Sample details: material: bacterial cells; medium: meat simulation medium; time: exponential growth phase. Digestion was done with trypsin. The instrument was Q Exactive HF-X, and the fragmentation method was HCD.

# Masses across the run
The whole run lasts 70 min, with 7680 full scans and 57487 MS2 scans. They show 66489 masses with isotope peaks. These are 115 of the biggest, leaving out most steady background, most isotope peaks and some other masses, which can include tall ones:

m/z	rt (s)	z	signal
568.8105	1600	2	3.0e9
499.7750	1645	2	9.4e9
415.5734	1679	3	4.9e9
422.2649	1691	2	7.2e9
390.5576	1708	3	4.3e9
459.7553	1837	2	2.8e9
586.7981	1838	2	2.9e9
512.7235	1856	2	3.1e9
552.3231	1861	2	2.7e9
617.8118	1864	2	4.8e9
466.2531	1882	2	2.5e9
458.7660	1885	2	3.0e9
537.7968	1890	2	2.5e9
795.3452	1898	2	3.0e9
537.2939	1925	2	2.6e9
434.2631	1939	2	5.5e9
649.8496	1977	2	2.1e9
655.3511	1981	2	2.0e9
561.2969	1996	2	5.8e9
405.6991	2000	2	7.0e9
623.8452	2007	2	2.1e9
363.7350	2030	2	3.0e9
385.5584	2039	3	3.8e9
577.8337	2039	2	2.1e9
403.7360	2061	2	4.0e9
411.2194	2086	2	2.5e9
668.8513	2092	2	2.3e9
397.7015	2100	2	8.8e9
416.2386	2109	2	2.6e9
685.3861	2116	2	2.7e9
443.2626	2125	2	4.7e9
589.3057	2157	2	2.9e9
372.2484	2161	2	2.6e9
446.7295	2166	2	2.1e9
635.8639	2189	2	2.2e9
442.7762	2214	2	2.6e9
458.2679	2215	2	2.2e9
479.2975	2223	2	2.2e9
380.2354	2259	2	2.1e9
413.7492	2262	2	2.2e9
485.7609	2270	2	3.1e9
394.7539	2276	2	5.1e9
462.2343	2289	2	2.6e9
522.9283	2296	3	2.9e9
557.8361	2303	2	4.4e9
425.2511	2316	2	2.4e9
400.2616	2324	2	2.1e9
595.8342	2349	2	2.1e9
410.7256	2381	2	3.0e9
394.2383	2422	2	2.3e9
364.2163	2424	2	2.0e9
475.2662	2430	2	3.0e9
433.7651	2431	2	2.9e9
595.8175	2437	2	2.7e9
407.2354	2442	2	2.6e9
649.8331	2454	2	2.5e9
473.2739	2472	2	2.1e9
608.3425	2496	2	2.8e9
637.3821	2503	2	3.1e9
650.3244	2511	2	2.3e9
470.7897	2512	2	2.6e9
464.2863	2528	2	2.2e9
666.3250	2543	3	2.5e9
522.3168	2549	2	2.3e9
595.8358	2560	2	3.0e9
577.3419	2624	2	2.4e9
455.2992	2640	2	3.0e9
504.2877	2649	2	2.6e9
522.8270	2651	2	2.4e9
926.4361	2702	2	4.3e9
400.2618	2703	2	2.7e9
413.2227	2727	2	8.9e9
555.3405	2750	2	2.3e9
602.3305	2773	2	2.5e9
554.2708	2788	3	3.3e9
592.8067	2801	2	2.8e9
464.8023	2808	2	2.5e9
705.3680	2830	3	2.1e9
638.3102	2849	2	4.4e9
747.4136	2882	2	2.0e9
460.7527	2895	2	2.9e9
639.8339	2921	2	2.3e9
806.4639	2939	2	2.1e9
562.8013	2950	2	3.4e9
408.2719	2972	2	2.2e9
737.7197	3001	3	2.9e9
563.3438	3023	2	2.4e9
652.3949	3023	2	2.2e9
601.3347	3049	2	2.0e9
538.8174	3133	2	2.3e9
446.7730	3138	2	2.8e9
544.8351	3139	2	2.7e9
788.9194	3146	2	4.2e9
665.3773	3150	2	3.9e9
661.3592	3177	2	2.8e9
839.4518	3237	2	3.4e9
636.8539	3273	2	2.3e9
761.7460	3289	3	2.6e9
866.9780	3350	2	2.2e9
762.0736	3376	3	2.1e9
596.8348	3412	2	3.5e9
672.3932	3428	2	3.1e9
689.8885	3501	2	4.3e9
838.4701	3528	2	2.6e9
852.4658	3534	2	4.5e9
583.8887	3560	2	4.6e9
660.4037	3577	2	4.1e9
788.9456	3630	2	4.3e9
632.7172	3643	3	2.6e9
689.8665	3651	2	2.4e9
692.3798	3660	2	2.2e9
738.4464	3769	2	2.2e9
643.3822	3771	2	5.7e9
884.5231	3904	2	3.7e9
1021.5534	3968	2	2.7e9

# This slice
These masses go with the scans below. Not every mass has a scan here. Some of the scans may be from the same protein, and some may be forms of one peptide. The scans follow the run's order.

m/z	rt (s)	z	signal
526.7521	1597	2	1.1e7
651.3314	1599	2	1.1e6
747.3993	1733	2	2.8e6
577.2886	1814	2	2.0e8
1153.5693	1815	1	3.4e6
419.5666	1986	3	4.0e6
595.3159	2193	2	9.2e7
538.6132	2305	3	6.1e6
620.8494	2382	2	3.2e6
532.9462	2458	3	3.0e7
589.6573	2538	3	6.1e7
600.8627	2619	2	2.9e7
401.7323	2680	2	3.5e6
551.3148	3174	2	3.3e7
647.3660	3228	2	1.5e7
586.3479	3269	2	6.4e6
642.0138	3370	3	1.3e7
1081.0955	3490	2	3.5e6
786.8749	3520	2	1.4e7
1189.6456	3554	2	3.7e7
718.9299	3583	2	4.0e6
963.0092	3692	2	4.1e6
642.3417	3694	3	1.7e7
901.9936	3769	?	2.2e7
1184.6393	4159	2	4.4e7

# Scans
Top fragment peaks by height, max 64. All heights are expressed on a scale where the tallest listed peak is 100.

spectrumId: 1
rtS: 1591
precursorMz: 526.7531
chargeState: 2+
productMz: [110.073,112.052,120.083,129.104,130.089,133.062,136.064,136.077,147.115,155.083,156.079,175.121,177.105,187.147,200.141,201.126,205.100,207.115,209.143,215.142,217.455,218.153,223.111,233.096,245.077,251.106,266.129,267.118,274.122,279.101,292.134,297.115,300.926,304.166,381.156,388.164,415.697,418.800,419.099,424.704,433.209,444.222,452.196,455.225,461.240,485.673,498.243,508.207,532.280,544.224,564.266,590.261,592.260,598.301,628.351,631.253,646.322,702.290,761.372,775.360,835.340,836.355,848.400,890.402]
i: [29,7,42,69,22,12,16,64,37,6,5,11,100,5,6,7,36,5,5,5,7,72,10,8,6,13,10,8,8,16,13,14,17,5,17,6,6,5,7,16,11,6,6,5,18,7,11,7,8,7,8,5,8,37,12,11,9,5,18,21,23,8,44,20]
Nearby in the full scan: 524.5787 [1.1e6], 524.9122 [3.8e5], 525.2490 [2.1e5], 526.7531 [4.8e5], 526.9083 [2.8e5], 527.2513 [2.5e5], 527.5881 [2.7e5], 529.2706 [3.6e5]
Explained peaks:
ion	m/z
y1 +K	147.115
y2 +A	218.153
y4 +QD	461.240
y5 +H	598.301
y6 +Y	761.372
y7 +S	848.400
y7++	424.704
y8++ +F	498.243
b2 +GF	205.100
b3 +S	292.134
b5 +YH	592.260
y1-H2O	129.104
y1-NH3	130.089
y2-H2O	200.141
y2-NH3	201.126
y7-H2O++	415.697
b3-H2O	274.122
a2	177.105
a5	564.266
internal SY-CO	223.111
internal SY-H2O	233.096
internal SY	251.106
internal HQ	266.129
internal HQD	381.156
internal SYH	388.164
internal HQDA	452.196
internal YHQD	544.224
imm H	110.073
imm F	120.083
imm Y	136.077
Sequence: GFSYHQDAK
Confidence: 0.99
Source protein: Ribosomal RNA small subunit methyltransferase H (rsmH, A0A1D2KU25)

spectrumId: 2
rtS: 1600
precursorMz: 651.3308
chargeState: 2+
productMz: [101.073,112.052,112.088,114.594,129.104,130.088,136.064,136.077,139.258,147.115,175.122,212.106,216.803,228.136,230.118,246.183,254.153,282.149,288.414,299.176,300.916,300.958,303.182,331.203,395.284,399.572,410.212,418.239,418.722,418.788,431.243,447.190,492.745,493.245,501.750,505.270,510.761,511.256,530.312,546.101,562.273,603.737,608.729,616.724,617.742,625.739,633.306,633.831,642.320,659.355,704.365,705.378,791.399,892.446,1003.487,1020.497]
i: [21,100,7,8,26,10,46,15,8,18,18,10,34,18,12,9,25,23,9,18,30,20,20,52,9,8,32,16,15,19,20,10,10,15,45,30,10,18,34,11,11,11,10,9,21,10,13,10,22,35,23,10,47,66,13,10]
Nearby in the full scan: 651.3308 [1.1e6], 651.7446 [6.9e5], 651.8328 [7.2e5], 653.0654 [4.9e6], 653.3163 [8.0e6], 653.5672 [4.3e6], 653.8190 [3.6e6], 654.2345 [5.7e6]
Explained peaks:
ion	m/z
y1 +K	147.115
y3 +PS	331.203
y4 +S	418.239
y5 +S	505.270
y7 +AQ	704.365
y8 +S	791.399
y9 +T	892.446
y10 +Q	1020.497
y10++	510.761
b3 +[Gln->pyro-Glu]-QAV	282.149
b4 +Q	410.212
b5 +T	511.256
y1-H2O	129.104
y1-NH3	130.088
y10-NH3	1003.487
y10-H2O++	501.750
b5-H2O	493.245
a3	254.153
precursor-H2O++	642.320
internal AVQ	299.176
imm Q	101.073
Sequence: [Gln->pyro-Glu]-QAVQTSAQSSPSK
Confidence: 0.99
Source protein: Zinc ribbon domain-containing protein (CNY62_00425, A0A1D2K2M3)

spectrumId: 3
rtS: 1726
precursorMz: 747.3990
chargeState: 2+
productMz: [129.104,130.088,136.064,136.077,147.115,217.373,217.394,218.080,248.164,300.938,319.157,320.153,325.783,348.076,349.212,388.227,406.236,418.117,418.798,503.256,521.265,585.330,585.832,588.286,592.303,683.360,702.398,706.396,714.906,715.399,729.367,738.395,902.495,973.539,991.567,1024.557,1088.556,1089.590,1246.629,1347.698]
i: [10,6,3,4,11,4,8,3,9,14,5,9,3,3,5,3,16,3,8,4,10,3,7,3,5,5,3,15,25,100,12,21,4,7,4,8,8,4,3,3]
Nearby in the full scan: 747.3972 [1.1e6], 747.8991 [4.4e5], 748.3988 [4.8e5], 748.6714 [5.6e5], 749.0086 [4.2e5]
Explained peaks: none
Sequence: not identified

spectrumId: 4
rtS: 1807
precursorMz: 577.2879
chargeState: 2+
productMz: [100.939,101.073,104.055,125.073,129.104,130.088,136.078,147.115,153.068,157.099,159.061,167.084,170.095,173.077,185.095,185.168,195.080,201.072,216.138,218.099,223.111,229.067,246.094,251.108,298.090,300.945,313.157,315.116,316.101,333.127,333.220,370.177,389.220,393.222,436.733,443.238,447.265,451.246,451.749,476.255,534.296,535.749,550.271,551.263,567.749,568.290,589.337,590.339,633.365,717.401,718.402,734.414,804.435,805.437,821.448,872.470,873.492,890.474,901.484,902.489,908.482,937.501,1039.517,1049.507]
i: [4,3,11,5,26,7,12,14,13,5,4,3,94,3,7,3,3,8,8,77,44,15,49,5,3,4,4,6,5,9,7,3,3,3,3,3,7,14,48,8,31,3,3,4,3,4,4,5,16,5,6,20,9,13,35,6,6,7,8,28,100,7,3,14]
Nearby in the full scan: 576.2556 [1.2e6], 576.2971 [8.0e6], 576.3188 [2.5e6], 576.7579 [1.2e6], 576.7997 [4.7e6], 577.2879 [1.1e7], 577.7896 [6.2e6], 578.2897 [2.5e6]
Explained peaks:
ion	m/z
y1 +K	147.115
y3 +SV	333.220
y4 +N	447.265
y5 +S	534.296
y6 +V	633.365
y7 +T	734.414
y8 +S	821.448
y9 +S	908.482
y10 +M	1039.517
b2 +NM	246.094
b3 +S	333.127
y1-H2O	129.104
y1-NH3	130.088
y9-H2O	890.474
b2-NH3	229.067
b3-H2O	315.116
b3-NH3	316.101
a2	218.099
imm M	104.055
Sequence: NMSSTVSNSVK
Confidence: 0.99
Source protein: DUF948 domain-containing protein (BTBSAS_200006, A0A1D2JX49)

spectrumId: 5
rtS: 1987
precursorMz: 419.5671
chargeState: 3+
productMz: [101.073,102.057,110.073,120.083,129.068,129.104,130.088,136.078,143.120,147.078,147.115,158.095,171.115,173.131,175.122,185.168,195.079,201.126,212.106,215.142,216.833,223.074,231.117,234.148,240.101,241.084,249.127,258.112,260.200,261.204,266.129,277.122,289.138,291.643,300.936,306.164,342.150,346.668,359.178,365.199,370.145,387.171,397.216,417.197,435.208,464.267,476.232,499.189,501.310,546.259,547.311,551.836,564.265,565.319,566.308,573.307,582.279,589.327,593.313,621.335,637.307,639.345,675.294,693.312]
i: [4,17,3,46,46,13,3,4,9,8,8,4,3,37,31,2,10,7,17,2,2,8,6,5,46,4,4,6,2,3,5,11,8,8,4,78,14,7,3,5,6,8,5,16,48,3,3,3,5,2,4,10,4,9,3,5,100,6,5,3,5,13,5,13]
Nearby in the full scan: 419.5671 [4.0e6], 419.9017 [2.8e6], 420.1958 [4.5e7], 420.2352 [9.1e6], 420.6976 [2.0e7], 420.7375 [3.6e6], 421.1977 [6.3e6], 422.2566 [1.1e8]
Explained peaks:
ion	m/z
y1 +K	147.115
y2 +I	260.200
y7++	397.216
b2 +GA	129.068
b3 +H	266.129
b4 +V	365.199
b5 +V	464.267
b6 +E	593.313
y1-H2O	129.104
y1-NH3	130.088
y5-CH4SO	501.310
a2	101.073
a6	565.319
imm E	102.057
imm H	110.073
Sequence: GAHVVEVGTM[Oxidation]IK
Confidence: 0.90
Source protein: Aspartokinase (CNY62_02760, A0A1D2LTU5)

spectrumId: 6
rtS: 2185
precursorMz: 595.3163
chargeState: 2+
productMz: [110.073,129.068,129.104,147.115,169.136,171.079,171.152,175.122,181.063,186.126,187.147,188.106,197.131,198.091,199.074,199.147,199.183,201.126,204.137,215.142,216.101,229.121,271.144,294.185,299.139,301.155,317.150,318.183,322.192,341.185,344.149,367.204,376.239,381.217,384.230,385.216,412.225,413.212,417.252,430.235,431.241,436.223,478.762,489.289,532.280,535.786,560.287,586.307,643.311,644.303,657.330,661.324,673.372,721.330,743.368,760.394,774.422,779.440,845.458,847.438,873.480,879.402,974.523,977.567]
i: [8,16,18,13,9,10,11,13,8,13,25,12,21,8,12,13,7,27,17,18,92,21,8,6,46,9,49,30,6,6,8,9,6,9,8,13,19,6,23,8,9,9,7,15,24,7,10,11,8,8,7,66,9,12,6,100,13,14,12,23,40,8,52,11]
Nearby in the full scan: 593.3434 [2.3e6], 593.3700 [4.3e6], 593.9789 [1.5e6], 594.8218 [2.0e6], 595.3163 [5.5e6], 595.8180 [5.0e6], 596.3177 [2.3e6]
Explained peaks:
ion	m/z
y1 +K	147.115
y2 +G	204.137
y3 +N	318.183
y4 +V	417.252
y5 +D	532.280
y6 +E	661.324
y7 +V	760.394
y8 +L	873.480
y9 +T	974.523
b2 +TN	216.101
b3 +T	317.150
b4 +L	430.235
y1-H2O	129.104
y2-H2O	186.126
y3-NH3	301.155
y6-H2O	643.311
y6-NH3	644.303
y7-NH3	743.368
y9-H2O++	478.762
y10-H2O++	535.786
b2-H2O	198.091
b2-NH3	199.074
b3-H2O	299.139
b4-H2O	412.225
b4-NH3	413.212
a2	188.106
precursor-H2O++	586.307
internal VE-CO	201.126
internal VE	229.121
internal VNG	271.144
internal VED	344.149
Sequence: TNTLVEDVNGK
Confidence: 0.99
Source protein: DUF948 domain-containing protein (BTBSAS_200006, A0A1D2JX49)
Another precursor seems to contribute: LTEATLEANAR, charge 2, m/z 594.82; its peaks: y1 175.122, b2 215.142, y4 431.241, y5 560.287, y6 673.372, y7 774.422, y8 845.458

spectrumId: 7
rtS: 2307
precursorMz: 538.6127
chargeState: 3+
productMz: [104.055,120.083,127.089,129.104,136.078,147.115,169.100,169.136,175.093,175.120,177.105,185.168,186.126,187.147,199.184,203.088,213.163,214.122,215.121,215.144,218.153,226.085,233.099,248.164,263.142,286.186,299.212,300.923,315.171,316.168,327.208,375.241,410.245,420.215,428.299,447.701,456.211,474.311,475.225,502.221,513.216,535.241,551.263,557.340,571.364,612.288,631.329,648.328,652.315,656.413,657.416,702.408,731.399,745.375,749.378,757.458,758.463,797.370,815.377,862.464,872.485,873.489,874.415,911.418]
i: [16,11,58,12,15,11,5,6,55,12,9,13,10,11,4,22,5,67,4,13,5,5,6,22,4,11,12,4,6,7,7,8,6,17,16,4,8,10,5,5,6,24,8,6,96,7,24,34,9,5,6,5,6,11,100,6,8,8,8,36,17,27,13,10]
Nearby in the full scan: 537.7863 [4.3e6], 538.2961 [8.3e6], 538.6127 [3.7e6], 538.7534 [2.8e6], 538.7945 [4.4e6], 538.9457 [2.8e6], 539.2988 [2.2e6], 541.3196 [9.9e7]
Explained peaks:
ion	m/z
y1 +R	175.120
y3 +SL	375.241
y4 +V	474.311
y5 +P	571.364
y5++	286.186
y6 +M	702.408
b4	513.216
b5 +V	612.288
b7 +GQ	797.370
b8 +N	911.418
b8++	456.211
b8-NH3++	447.701
imm M	104.055
Sequence: VM[Oxidation]HEVGQNMPVSLR picked at isotope +1
Confidence: 0.90
Could also be: VMH[Oxidation]EVGQNMPVSLR picked at isotope +1 - 0.10
Source protein: L-serine dehydratase (sdaAA, A0A1D2LXS2)

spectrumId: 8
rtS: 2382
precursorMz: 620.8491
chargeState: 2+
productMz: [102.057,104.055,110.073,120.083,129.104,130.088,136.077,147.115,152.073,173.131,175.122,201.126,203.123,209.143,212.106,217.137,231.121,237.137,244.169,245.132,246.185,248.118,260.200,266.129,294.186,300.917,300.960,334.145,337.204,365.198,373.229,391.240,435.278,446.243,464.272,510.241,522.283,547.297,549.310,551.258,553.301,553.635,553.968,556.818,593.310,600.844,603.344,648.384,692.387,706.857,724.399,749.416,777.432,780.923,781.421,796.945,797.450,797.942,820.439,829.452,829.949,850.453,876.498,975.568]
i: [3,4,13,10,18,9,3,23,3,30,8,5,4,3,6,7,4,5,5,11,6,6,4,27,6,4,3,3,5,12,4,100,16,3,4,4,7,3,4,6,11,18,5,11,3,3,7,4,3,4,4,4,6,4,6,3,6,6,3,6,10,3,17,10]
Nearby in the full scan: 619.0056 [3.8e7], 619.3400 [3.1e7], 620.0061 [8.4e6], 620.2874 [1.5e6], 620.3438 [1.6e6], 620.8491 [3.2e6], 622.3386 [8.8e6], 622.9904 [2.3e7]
Compared with scan 5, the neutral mass is about 16.00 Da lighter. The peaks in common include that scan's b3, b4, b5, b6, y1 and y2.
Explained peaks:
ion	m/z
y1 +K	147.115
y2 +I	260.200
y3 +M	391.240
y5 +GT	549.310
y6 +V	648.384
y7 +E	777.432
y8 +V	876.498
y9 +V	975.568
y10++ +H	556.818
b3 +GAH	266.129
b4 +V	365.198
b5 +V	464.272
b6 +E	593.310
b7 +V	692.387
b9 +GT	850.453
y1-H2O	129.104
y1-NH3	130.088
y3-H2O	373.229
b3-H2O	248.118
a4	337.204
internal HV-CO	209.143
internal HV	237.137
imm E	102.057
imm M	104.055
imm H	110.073
Sequence: GAHVVEVGTMIK
Confidence: 0.99
Source protein: Aspartokinase (CNY62_02760, A0A1D2LTU5)

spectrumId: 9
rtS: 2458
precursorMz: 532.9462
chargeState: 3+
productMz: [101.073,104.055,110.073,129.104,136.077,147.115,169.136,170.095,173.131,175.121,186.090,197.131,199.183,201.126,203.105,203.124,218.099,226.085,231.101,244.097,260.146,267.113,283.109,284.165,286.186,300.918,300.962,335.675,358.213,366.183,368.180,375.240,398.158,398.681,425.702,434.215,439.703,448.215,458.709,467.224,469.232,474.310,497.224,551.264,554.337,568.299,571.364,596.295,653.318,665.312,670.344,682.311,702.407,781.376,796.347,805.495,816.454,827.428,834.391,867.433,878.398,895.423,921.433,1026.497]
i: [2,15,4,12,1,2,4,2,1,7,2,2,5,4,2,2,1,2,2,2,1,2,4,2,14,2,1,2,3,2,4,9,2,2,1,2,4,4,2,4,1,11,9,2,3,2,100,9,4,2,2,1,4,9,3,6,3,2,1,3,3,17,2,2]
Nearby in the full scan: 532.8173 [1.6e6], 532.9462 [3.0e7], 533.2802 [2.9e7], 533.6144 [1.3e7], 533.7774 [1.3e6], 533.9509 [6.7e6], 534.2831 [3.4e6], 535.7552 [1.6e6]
Explained peaks:
ion	m/z
y1 +R	175.121
y3 +SL	375.240
y4 +V	474.310
y5 +P	571.364
y5++	286.186
y6 +M	702.407
y7 +N	816.454
b3 +VMH	368.180
b4 +E	497.224
b5 +V	596.295
b6 +G	653.318
b7 +Q	781.376
b8 +N	895.423
b8++	448.215
y3-NH3	358.213
y5-NH3	554.337
b8-NH3	878.398
b8-NH3++	439.703
a2	203.124
a4	469.232
a5	568.299
internal PV-CO	169.136
internal SL-CO	173.131
internal GQ	186.090
internal PV	197.131
internal SL	201.126
internal HE	267.113
internal PVS	284.165
internal HEV	366.183
internal MHE	398.158
imm Q	101.073
imm M	104.055
imm H	110.073
Sequence: VMHEVGQNMPVSLR
Confidence: 0.99
Source protein: L-serine dehydratase (sdaAA, A0A1D2LXS2)

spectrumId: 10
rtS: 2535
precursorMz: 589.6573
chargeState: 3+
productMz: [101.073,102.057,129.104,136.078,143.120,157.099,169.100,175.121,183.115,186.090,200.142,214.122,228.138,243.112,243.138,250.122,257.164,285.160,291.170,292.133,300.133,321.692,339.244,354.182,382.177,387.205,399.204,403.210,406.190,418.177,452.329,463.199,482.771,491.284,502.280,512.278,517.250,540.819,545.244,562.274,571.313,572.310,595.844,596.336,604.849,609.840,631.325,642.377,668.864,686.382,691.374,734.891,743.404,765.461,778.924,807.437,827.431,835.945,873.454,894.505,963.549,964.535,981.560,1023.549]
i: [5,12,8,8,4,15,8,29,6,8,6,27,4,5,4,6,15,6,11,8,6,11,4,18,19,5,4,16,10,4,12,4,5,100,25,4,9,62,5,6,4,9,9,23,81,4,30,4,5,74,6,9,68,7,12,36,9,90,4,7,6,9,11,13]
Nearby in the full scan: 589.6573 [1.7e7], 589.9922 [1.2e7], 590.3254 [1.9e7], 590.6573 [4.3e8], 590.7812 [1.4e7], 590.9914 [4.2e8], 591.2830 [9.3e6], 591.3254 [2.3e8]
Explained peaks:
ion	m/z
y1 +R	175.121
y3 +NN	403.210
y4 +V	502.280
y5 +E	631.325
y7 +EL	873.454
b3 +KPI	339.244
b4 +L	452.329
b7 +PSE	765.461
b8 +E	894.505
b9 +E	1023.549
b9++	512.278
imm E	102.057
Sequence: KPILPSEEELEVNNR
Confidence: 0.90
Source protein: Ribosomal RNA small subunit methyltransferase H (rsmH, A0A1D2KU25)

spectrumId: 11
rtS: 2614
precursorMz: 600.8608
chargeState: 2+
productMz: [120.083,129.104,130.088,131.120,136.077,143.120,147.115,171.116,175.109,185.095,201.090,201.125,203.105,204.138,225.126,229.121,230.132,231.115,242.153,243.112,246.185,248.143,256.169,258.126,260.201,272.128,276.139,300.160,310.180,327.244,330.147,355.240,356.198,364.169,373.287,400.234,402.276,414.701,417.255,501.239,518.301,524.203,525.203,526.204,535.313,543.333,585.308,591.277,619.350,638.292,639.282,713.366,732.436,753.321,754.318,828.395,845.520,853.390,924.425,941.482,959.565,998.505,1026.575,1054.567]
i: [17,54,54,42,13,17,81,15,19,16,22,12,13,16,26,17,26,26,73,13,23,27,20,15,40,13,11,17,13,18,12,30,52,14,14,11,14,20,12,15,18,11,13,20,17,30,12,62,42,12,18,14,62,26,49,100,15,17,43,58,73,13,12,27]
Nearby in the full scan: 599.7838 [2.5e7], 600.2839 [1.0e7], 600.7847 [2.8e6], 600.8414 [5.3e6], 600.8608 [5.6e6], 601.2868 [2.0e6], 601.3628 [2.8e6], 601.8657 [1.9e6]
Explained peaks:
ion	m/z
y1 +K	147.115
y2 +G	204.138
y4 +NV	417.255
y5 +T	518.301
y6 +T	619.350
y6++	310.180
y7 +L	732.436
y8 +I	845.520
y9 +N	959.565
b2 +IQ	242.153
b3 +N	356.198
y1-H2O	129.104
y1-NH3	130.088
y10-H2O++	535.313
b2-NH3	225.126
Sequence: IQNILTTNVGK
Confidence: 0.99
Source protein: Aspartokinase (CNY62_02760, A0A1D2LTU5)

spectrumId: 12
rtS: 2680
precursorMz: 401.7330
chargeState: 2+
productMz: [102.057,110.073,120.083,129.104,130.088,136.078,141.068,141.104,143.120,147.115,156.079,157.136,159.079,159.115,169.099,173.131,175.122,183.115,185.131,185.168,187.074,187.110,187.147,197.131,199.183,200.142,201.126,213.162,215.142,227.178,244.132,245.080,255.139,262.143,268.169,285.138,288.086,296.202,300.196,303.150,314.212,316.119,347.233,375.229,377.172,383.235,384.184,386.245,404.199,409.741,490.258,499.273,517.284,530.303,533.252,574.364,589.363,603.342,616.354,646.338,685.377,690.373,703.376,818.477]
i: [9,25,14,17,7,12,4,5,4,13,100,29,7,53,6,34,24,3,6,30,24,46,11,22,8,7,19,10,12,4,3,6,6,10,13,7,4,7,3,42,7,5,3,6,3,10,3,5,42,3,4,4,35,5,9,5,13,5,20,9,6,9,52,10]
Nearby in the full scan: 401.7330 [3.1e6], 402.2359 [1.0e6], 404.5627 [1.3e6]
Explained peaks:
ion	m/z
y1 +H	156.079
y2 +F	303.150
y3 +T	404.199
y4 +I	517.284
y5 +V	616.354
b2 +VS	187.110
y2-H2O	285.138
y4-H2O	499.273
y6-H2O	685.377
b2-H2O	169.099
b3-H2O	268.169
a2	159.115
internal VI-CO	185.168
internal IT-CO	187.147
internal IT-H2O	197.131
internal VI	213.162
internal IT	215.142
internal VIT-H2O	296.202
internal SVI	300.196
internal VIT	314.212
imm H	110.073
imm F	120.083
Sequence: VSVITFH
Confidence: 0.99
Source protein: Ribosomal RNA small subunit methyltransferase H (rsmH, A0A1D2KU25)

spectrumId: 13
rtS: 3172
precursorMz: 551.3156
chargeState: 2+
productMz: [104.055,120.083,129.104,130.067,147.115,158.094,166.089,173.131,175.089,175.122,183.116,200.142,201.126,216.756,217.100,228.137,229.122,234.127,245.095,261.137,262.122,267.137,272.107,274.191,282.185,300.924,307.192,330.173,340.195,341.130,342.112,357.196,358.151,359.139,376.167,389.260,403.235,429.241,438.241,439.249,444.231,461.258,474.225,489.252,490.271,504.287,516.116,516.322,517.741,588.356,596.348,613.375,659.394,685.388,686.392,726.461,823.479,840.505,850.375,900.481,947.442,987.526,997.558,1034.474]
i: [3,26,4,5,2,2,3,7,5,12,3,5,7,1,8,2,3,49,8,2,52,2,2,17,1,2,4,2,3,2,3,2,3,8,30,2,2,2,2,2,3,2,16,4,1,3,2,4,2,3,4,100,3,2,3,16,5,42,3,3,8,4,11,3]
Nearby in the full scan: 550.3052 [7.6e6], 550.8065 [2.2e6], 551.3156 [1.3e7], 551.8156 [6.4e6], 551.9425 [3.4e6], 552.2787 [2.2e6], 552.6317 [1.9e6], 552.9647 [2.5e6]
Explained peaks:
ion	m/z
y1 +R	175.122
y2 +V	274.191
y3 +E	403.235
y4 +L	516.322
y5 +P	613.375
y5++	307.192
y6 +I	726.461
y7 +N	840.505
b2 +NF	262.122
b3 +N	376.167
b4 +I	489.252
y1-NH3	158.094
y5-NH3	596.348
y7-NH3	823.479
b2-NH3	245.095
b3-NH3	359.139
a2	234.127
a4	461.258
internal NI-CO	200.142
internal EV-CO	201.126
internal NI	228.137
internal EV	229.122
imm F	120.083
Sequence: NFNIPLEVR
Confidence: 0.99
Source protein: Aspartokinase (CNY62_02760, A0A1D2LTU5)

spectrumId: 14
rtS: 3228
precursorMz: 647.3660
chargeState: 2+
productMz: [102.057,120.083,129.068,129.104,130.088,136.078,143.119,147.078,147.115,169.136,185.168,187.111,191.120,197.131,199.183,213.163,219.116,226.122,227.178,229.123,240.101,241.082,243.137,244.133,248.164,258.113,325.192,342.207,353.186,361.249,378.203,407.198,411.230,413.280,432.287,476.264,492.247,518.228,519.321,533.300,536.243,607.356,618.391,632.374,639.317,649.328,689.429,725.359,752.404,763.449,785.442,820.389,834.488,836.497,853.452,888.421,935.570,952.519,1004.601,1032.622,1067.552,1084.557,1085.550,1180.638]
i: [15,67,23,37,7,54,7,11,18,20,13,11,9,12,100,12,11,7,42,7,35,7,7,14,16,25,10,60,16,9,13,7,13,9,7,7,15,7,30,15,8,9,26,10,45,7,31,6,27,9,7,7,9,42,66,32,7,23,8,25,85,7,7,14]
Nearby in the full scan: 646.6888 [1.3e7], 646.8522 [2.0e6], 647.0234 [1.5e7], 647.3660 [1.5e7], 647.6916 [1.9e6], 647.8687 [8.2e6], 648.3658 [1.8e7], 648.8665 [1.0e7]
Explained peaks:
ion	m/z
y1 +K	147.115
y4 +SGS	378.203
y5 +N	492.247
y6 +F	639.317
y7 +I	752.404
y8 +T	853.452
y9 +V	952.519
y10 +D	1067.552
y11 +L	1180.638
b2 +IL	227.178
b3 +D	342.207
y1-H2O	129.104
y1-NH3	130.088
a2	199.183
internal LD	229.123
imm F	120.083
Sequence: ILDVTIFNSGSK
Confidence: 0.99
Source protein: Zinc ribbon domain-containing protein (CNY62_00425, A0A1D2K2M3)

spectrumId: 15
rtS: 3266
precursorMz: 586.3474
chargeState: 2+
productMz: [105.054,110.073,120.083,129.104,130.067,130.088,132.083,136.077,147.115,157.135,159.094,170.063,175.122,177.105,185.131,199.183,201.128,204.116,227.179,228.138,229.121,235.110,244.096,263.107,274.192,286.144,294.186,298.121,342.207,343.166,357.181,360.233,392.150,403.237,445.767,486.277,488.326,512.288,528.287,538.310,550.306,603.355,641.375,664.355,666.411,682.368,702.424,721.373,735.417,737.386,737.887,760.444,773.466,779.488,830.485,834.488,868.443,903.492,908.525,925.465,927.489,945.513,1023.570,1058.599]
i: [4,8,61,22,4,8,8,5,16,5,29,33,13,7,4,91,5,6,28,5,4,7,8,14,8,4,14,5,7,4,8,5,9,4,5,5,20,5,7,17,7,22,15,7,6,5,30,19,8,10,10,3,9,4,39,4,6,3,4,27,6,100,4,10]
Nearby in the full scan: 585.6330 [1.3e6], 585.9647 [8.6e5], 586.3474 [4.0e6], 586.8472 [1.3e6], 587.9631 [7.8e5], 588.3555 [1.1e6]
Explained peaks:
ion	m/z
y1 +R	175.122
y4 +SLI	488.326
y5 +D	603.355
y6 +V	702.424
y7 +A	773.466
y8 +G	830.485
y9 +D	945.513
y10 +L	1058.599
b2 +LL	227.179
b3 +D	342.207
a2	199.183
internal SL	201.128
internal GAV	228.138
internal LD	229.121
internal DGA	244.096
internal LDG	286.144
internal DGAV	343.166
internal LDGA	357.181
Sequence: LLDGAVDSLIR
Confidence: 0.99
Source protein: 6,7-dimethyl-8-ribityllumazine synthase (ribH, A0A1D2LNM6)

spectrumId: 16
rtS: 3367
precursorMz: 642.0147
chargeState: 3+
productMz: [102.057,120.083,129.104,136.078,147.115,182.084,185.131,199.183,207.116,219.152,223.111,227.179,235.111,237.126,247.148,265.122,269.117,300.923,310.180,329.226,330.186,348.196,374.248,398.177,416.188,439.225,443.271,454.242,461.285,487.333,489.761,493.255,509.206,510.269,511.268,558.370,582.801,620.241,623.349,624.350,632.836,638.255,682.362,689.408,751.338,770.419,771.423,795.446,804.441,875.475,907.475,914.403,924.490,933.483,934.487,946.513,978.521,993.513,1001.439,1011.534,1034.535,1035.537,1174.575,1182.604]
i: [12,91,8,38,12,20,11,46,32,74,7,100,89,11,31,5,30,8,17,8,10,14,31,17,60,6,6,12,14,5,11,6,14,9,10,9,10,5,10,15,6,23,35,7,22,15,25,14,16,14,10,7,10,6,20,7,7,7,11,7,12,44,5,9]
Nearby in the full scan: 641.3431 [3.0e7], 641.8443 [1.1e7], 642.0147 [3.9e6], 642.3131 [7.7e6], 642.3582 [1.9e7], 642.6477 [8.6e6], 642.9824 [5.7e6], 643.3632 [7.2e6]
Explained peaks:
ion	m/z
y1 +K	147.115
y4 +AGV	374.248
y5 +L	487.333
y6 +A	558.370
y7 +M	689.408
y8 +D	804.441
y9 +A	875.475
y10 +A	946.513
b5	493.255
b9	907.475
b9++	454.242
b10 +A	978.521
b10++	489.761
y1-H2O	129.104
imm E	102.057
Sequence: NGLHALTAEAAADMALAGVK
Confidence: 0.90
Source protein: L-serine dehydratase (sdaAA, A0A1D2LXS2)
Another precursor seems to contribute: VFTYFLAEYK, charge 2, m/z 640.84; its peaks: b2 247.148, y2 310.180, b3 348.196, y3 439.225, y5 623.349, y6 770.419, b6 771.423, y7 933.483, y8 1034.535

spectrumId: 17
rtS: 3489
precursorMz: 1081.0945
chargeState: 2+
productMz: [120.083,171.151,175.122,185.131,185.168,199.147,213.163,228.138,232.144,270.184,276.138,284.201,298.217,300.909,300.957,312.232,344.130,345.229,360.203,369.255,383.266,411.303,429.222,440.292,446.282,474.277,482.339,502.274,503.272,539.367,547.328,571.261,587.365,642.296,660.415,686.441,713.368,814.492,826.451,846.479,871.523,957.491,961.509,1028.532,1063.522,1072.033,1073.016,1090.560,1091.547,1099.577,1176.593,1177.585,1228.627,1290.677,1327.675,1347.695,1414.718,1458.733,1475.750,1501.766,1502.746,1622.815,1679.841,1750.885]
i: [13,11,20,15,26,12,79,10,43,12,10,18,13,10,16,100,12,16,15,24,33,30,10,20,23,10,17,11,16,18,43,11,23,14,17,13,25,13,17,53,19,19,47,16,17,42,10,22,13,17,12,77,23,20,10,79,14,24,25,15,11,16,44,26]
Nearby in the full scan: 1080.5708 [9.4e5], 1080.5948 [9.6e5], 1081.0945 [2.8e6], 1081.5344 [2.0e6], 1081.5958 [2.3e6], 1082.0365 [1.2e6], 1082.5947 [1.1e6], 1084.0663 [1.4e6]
Explained peaks:
ion	m/z
y1 +R	175.122
y2 +G	232.144
y3 +L	345.229
y4 +T	446.282
y5 +T	547.328
y6 +I	660.415
y8 +GE	846.479
y9 +N[Deamidated]	961.509
y10 +E	1090.560
y11 +S	1177.585
y12 +L	1290.677
y13 +G	1347.695
y14 +Q	1475.750
y15 +F	1622.815
y16 +G	1679.841
y17 +A	1750.885
b2 +IV	213.163
b3 +V	312.232
b4 +V	411.303
b5 +A	482.339
b6 +G	539.367
b8 +FQ	814.492
b9 +G	871.523
b15	1501.766
y14-NH3	1458.733
a2	185.168
internal VV-CO	171.151
internal VV	199.147
internal VAG	228.138
internal VVA	270.184
internal FQ	276.138
internal VVV	298.217
internal VVVA	369.255
imm F	120.083
Sequence: IVVVAGFQGLSEN[Deamidated]GEITTLGR
Confidence: 0.99
Source protein: Aspartokinase (CNY62_02760, A0A1D2LTU5)

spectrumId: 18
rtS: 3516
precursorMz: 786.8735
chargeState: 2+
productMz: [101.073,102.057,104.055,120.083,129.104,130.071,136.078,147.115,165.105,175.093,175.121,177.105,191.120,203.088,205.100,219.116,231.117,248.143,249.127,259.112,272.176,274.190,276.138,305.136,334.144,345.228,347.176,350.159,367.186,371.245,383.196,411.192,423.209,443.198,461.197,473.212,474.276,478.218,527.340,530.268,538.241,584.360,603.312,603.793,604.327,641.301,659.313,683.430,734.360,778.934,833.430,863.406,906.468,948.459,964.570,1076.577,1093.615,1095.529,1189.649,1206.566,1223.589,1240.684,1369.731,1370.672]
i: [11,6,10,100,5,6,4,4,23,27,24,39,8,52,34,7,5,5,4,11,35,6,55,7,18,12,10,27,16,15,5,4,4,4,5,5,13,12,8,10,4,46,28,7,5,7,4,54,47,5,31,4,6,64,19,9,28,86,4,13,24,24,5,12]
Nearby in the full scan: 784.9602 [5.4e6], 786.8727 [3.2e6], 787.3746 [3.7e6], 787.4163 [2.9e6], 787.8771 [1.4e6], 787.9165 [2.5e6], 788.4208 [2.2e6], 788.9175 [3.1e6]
Explained peaks:
ion	m/z
y1 +R	175.121
y2 +V	274.190
y3 +A	345.228
y4 +E	474.276
y5 +E	603.312
y6 +M	734.360
y7 +V	833.430
y8 +D	948.459
y9 +F	1095.529
y10 +Q	1223.589
b2 +MA	203.088
b3 +F	350.159
b4 +Q	478.218
y10-NH3	1206.566
b4-NH3	461.197
a2	175.093
internal AF-CO	191.120
internal AF	219.116
internal VM	231.117
internal FQ-CO	248.143
internal FQ	276.138
internal AFQ	347.176
internal FQF	423.209
internal FQFD	538.241
imm Q	101.073
imm E	102.057
imm M	104.055
imm F	120.083
Sequence: MAFQFDVMEEAVR
Confidence: 0.99
Source protein: L-serine dehydratase (sdaAA, A0A1D2LXS2)

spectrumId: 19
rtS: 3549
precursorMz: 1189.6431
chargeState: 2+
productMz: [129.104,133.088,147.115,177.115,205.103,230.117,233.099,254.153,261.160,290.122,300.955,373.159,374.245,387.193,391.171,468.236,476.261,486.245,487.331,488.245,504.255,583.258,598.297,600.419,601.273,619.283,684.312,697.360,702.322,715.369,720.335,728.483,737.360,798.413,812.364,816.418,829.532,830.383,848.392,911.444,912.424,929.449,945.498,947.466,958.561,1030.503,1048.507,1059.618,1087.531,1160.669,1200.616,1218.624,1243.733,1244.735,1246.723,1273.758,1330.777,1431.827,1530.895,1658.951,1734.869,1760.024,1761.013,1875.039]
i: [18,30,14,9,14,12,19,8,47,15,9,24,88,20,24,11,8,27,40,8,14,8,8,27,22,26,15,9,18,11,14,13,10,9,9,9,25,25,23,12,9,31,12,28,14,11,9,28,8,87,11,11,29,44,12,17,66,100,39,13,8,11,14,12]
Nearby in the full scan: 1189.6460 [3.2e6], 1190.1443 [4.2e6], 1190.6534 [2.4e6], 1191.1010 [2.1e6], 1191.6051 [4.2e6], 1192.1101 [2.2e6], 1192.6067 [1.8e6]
Explained peaks:
ion	m/z
y1 +K	147.115
y2 +N	261.160
y3 +L	374.245
y4 +I	487.331
y5 +L	600.419
y6 +Q	728.483
y7 +T	829.532
y8 +E	958.561
y9 +T	1059.618
y10 +T	1160.669
y11 +I	1273.758
y12 +G	1330.777
y13 +T	1431.827
y14 +V	1530.895
y15 +Q	1658.951
y16 +T	1760.024
y17 +D	1875.039
b2 +TM	233.099
b3 +G	290.122
b4 +T	391.171
b5 +L	504.255
b6 +D	619.283
b7 +T	720.335
b8 +Q	848.392
b9 +V	947.466
b10 +T	1048.507
b12 +GI	1218.624
y1-H2O	129.104
b4-H2O	373.159
b5-H2O	486.245
b6-H2O	601.273
b7-H2O	702.322
b8-H2O	830.383
b9-H2O	929.449
b10-H2O	1030.503
b11-H2O	1087.531
b12-H2O	1200.616
a2	205.103
a5	476.261
internal TQ	230.117
internal GTLD	387.193
y16 M+1	1761.013
Sequence: TMGTLDTQVTGITTETQLILNK
Confidence: 0.99
Source protein: DUF948 domain-containing protein (BTBSAS_200006, A0A1D2JX49)

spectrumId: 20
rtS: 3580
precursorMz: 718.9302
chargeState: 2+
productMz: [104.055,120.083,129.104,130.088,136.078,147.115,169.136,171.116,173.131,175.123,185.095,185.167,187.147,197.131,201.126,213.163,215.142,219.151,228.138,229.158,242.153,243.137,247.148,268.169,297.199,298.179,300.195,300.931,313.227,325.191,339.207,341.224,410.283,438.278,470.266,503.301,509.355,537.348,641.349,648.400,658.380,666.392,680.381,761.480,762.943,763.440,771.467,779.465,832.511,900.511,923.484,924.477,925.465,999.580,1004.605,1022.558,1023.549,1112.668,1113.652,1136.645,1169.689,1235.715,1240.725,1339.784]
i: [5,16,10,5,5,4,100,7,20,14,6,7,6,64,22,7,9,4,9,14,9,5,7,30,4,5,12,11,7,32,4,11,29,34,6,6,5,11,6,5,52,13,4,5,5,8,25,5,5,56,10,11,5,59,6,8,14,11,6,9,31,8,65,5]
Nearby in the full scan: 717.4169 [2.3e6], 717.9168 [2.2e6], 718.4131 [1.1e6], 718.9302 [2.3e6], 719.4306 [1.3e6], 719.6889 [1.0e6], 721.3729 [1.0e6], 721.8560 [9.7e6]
Explained peaks:
ion	m/z
y1 +R	175.123
y5	658.380
y6 +I	771.467
y7 +E	900.511
y8 +V	999.580
y9 +L	1112.668
y10 +G	1169.689
y11 +A	1240.725
y12 +V	1339.784
b2 +PV	197.131
b3 +A	268.169
b4 +G	325.191
b5 +L	438.278
b6 +V	537.348
b7 +E	666.392
y5-NH3	641.349
a2	169.136
a4	297.199
a5	410.283
a6	509.355
internal VA	171.116
internal LV-CO	185.167
internal LV	213.163
internal EI-CO	215.142
internal VAG	228.138
internal AGL	242.153
internal EI	243.137
internal VAGL	341.224
Sequence: PVAGLVEIPC[Carbamidomethyl]IIR
Confidence: 0.99
Source protein: L-serine dehydratase (sdaAA, A0A1D2LXS2)

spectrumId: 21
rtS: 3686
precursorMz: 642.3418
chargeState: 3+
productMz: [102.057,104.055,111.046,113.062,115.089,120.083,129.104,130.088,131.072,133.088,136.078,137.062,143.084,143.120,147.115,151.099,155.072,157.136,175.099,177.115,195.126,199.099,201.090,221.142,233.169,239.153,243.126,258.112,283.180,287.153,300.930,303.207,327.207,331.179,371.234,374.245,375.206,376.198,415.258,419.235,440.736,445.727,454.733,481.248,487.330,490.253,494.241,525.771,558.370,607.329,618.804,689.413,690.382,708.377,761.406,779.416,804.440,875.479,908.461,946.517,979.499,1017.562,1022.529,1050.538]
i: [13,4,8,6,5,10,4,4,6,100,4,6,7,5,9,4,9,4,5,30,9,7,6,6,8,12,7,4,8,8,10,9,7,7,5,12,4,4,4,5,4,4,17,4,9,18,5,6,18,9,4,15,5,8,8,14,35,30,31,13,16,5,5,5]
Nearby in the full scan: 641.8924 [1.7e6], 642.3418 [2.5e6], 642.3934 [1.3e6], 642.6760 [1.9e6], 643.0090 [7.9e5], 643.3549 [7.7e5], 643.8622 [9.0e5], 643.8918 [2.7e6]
Compared with scan 16, the neutral mass is about 0.98 Da heavier. Shared peaks include that scan's y1, y4, y5, y6, y7, y8, y9 and y10. Shifted by that mass, divided by the ion's charge: that scan's b5 to 494.241, b9 to 908.461, b9++ to 454.733, b10 to 979.499, b10++ to 490.253.
Explained peaks:
ion	m/z
y1 +K	147.115
y3 +GV	303.207
y4 +A	374.245
y5 +L	487.330
y6 +A	558.370
y7 +M	689.413
y8 +D	804.440
y9 +A	875.479
y10 +A	946.517
y11 +A	1017.562
b5	494.241
b6 +L	607.329
b7 +T	708.377
b8 +A	779.416
b9 +E	908.461
b9++	454.733
b10 +A	979.499
b10++	490.253
b11 +A	1050.538
b11++	525.771
b13++ +AD	618.804
y1-H2O	129.104
y1-NH3	130.088
b8-H2O	761.406
b9-H2O++	445.727
b10-H2O++	481.248
internal AA-CO	115.089
internal AA	143.084
internal AE	201.090
internal AAD	258.112
imm E	102.057
imm M	104.055
Sequence: N[Deamidated]GLHALTAEAAADMALAGVK
Confidence: 0.98
Source protein: L-serine dehydratase (sdaAA, A0A1D2LXS2)

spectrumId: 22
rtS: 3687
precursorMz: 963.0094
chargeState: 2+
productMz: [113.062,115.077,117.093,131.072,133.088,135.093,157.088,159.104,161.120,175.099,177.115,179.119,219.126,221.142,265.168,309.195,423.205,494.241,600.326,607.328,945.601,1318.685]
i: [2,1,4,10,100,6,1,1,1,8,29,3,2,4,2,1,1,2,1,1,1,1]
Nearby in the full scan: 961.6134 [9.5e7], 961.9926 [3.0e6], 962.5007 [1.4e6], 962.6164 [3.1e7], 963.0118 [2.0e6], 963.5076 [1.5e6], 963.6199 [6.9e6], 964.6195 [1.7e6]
Explained peaks:
ion	m/z
y14	1318.685
b4	423.205
b5 +A	494.241
b6 +L	607.328
Sequence: N[Deamidated]GLHALTAEAAADMALAGVK
Confidence: 0.55
Could also be: another sequence or form - 0.45
Source protein: L-serine dehydratase (sdaAA, A0A1D2LXS2), if the peptide is right

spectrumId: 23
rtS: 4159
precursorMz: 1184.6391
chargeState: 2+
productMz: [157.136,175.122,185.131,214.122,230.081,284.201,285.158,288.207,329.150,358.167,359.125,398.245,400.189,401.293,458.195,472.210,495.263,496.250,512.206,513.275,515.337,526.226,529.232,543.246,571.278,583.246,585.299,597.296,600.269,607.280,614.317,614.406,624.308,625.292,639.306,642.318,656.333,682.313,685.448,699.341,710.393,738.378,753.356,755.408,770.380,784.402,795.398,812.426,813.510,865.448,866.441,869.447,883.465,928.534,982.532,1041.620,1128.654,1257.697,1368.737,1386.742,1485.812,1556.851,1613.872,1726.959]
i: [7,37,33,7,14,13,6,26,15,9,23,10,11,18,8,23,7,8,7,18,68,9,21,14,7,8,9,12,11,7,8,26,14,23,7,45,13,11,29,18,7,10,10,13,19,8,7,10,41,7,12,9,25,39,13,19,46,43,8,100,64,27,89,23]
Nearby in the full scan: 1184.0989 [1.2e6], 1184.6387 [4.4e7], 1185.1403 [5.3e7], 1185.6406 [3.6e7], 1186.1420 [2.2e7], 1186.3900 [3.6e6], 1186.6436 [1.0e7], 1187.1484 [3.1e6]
Explained peaks:
ion	m/z
y1 +R	175.122
y2 +L	288.207
y3 +L	401.293
y4 +N	515.337
y5 +V	614.406
y6 +A	685.448
y7 +Q	813.510
y8 +D	928.534
y9 +L	1041.620
y10 +S	1128.654
y11 +E	1257.697
y12 +E	1386.742
y13 +V	1485.812
y14 +A	1556.851
y15 +G	1613.872
y16 +L	1726.959
b2 +IA	185.131
b3 +V	284.201
b4 +N	398.245
b5 +D	513.275
b6 +E	642.318
b7 +L	755.408
b8 +G	812.426
b9 +A	883.465
b10 +V	982.532
y12-H2O	1368.737
b5-H2O	495.263
b5-NH3	496.250
b6-H2O	624.308
b6-NH3	625.292
b7-NH3	738.378
b8-NH3	795.398
b9-H2O	865.448
b9-NH3	866.441
a2	157.136
internal VN	214.122
internal ND	230.081
internal AVN	285.158
internal VND	329.150
internal DEL	358.167
internal NDE	359.125
internal AVND	400.189
internal VNDE	458.195
internal NDEL	472.210
Sequence: IAVNDELGAVEESLDQAVNLLR
Confidence: 0.99
Source protein: Ribosomal RNA small subunit methyltransferase H (rsmH, A0A1D2KU25)

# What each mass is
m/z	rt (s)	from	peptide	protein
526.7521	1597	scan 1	GFSYHQDAK	rsmH
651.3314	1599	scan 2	[Gln->pyro-Glu]-QAVQTSAQSSPSK	Zinc ribbon domain-containing protein (A0A1D2K2M3)
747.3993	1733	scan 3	not assigned	-
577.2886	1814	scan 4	NMSSTVSNSVK	DUF948 domain-containing protein (A0A1D2JX49)
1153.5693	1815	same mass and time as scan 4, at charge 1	NMSSTVSNSVK	DUF948 domain-containing protein (A0A1D2JX49)
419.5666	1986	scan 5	GAHVVEVGTM[Oxidation]IK	Aspartokinase (A0A1D2LTU5)
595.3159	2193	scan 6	TNTLVEDVNGK	DUF948 domain-containing protein (A0A1D2JX49)
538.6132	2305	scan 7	VM[Oxidation]HEVGQNMPVSLR picked at isotope +1 (site uncertain)	sdaAA
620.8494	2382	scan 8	GAHVVEVGTMIK	Aspartokinase (A0A1D2LTU5)
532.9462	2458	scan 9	VMHEVGQNMPVSLR	sdaAA
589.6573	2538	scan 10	KPILPSEEELEVNNR	rsmH
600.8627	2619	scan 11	IQNILTTNVGK	Aspartokinase (A0A1D2LTU5)
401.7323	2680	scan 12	VSVITFH	rsmH
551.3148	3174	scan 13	NFNIPLEVR	Aspartokinase (A0A1D2LTU5)
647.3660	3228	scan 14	ILDVTIFNSGSK	Zinc ribbon domain-containing protein (A0A1D2K2M3)
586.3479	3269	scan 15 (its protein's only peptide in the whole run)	LLDGAVDSLIR	ribH (rests on one peptide)
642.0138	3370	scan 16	NGLHALTAEAAADMALAGVK	sdaAA
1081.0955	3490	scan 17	IVVVAGFQGLSEN[Deamidated]GEITTLGR	Aspartokinase (A0A1D2LTU5)
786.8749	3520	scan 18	MAFQFDVMEEAVR	sdaAA
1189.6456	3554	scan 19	TMGTLDTQVTGITTETQLILNK	DUF948 domain-containing protein (A0A1D2JX49)
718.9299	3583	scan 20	PVAGLVEIPC[Carbamidomethyl]IIR	sdaAA
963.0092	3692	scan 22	N[Deamidated]GLHALTAEAAADMALAGVK (uncertain)	sdaAA, if the peptide is right
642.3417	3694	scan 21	N[Deamidated]GLHALTAEAAADMALAGVK	sdaAA
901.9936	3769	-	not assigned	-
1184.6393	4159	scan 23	IAVNDELGAVEESLDQAVNLLR	rsmH

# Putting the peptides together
- Scans 1, 10, 12 and 23: 4 peptides of Ribosomal RNA small subunit methyltransferase H (rsmH, A0A1D2KU25). These scans cover residues 114-122, 211-232, 237-243 and 284-298 of its 311 residues.
- Scans 2 and 14: 2 peptides of Zinc ribbon domain-containing protein (CNY62_00425, A0A1D2K2M3). These scans cover residues 47-59 and 214-225 of its 309 residues.
- Scans 4, 6 and 19: 3 peptides of DUF948 domain-containing protein (BTBSAS_200006, A0A1D2JX49). These scans cover residues 40-72 and 99-109 of its 142 residues.
- Scans 5, 8, 11, 13 and 17: 4 peptides of Aspartokinase (CNY62_02760, A0A1D2LTU5). These scans cover residues 113-123, 130-150 and 221-241 of its 403 residues.
- Scans 7, 9, 16, 18, 20 and 21: 4 peptides of L-serine dehydratase (sdaAA, A0A1D2LXS2). These scans cover residues 43-55, 212-244 and 255-268 of its 300 residues. Scan 22 may belong here too.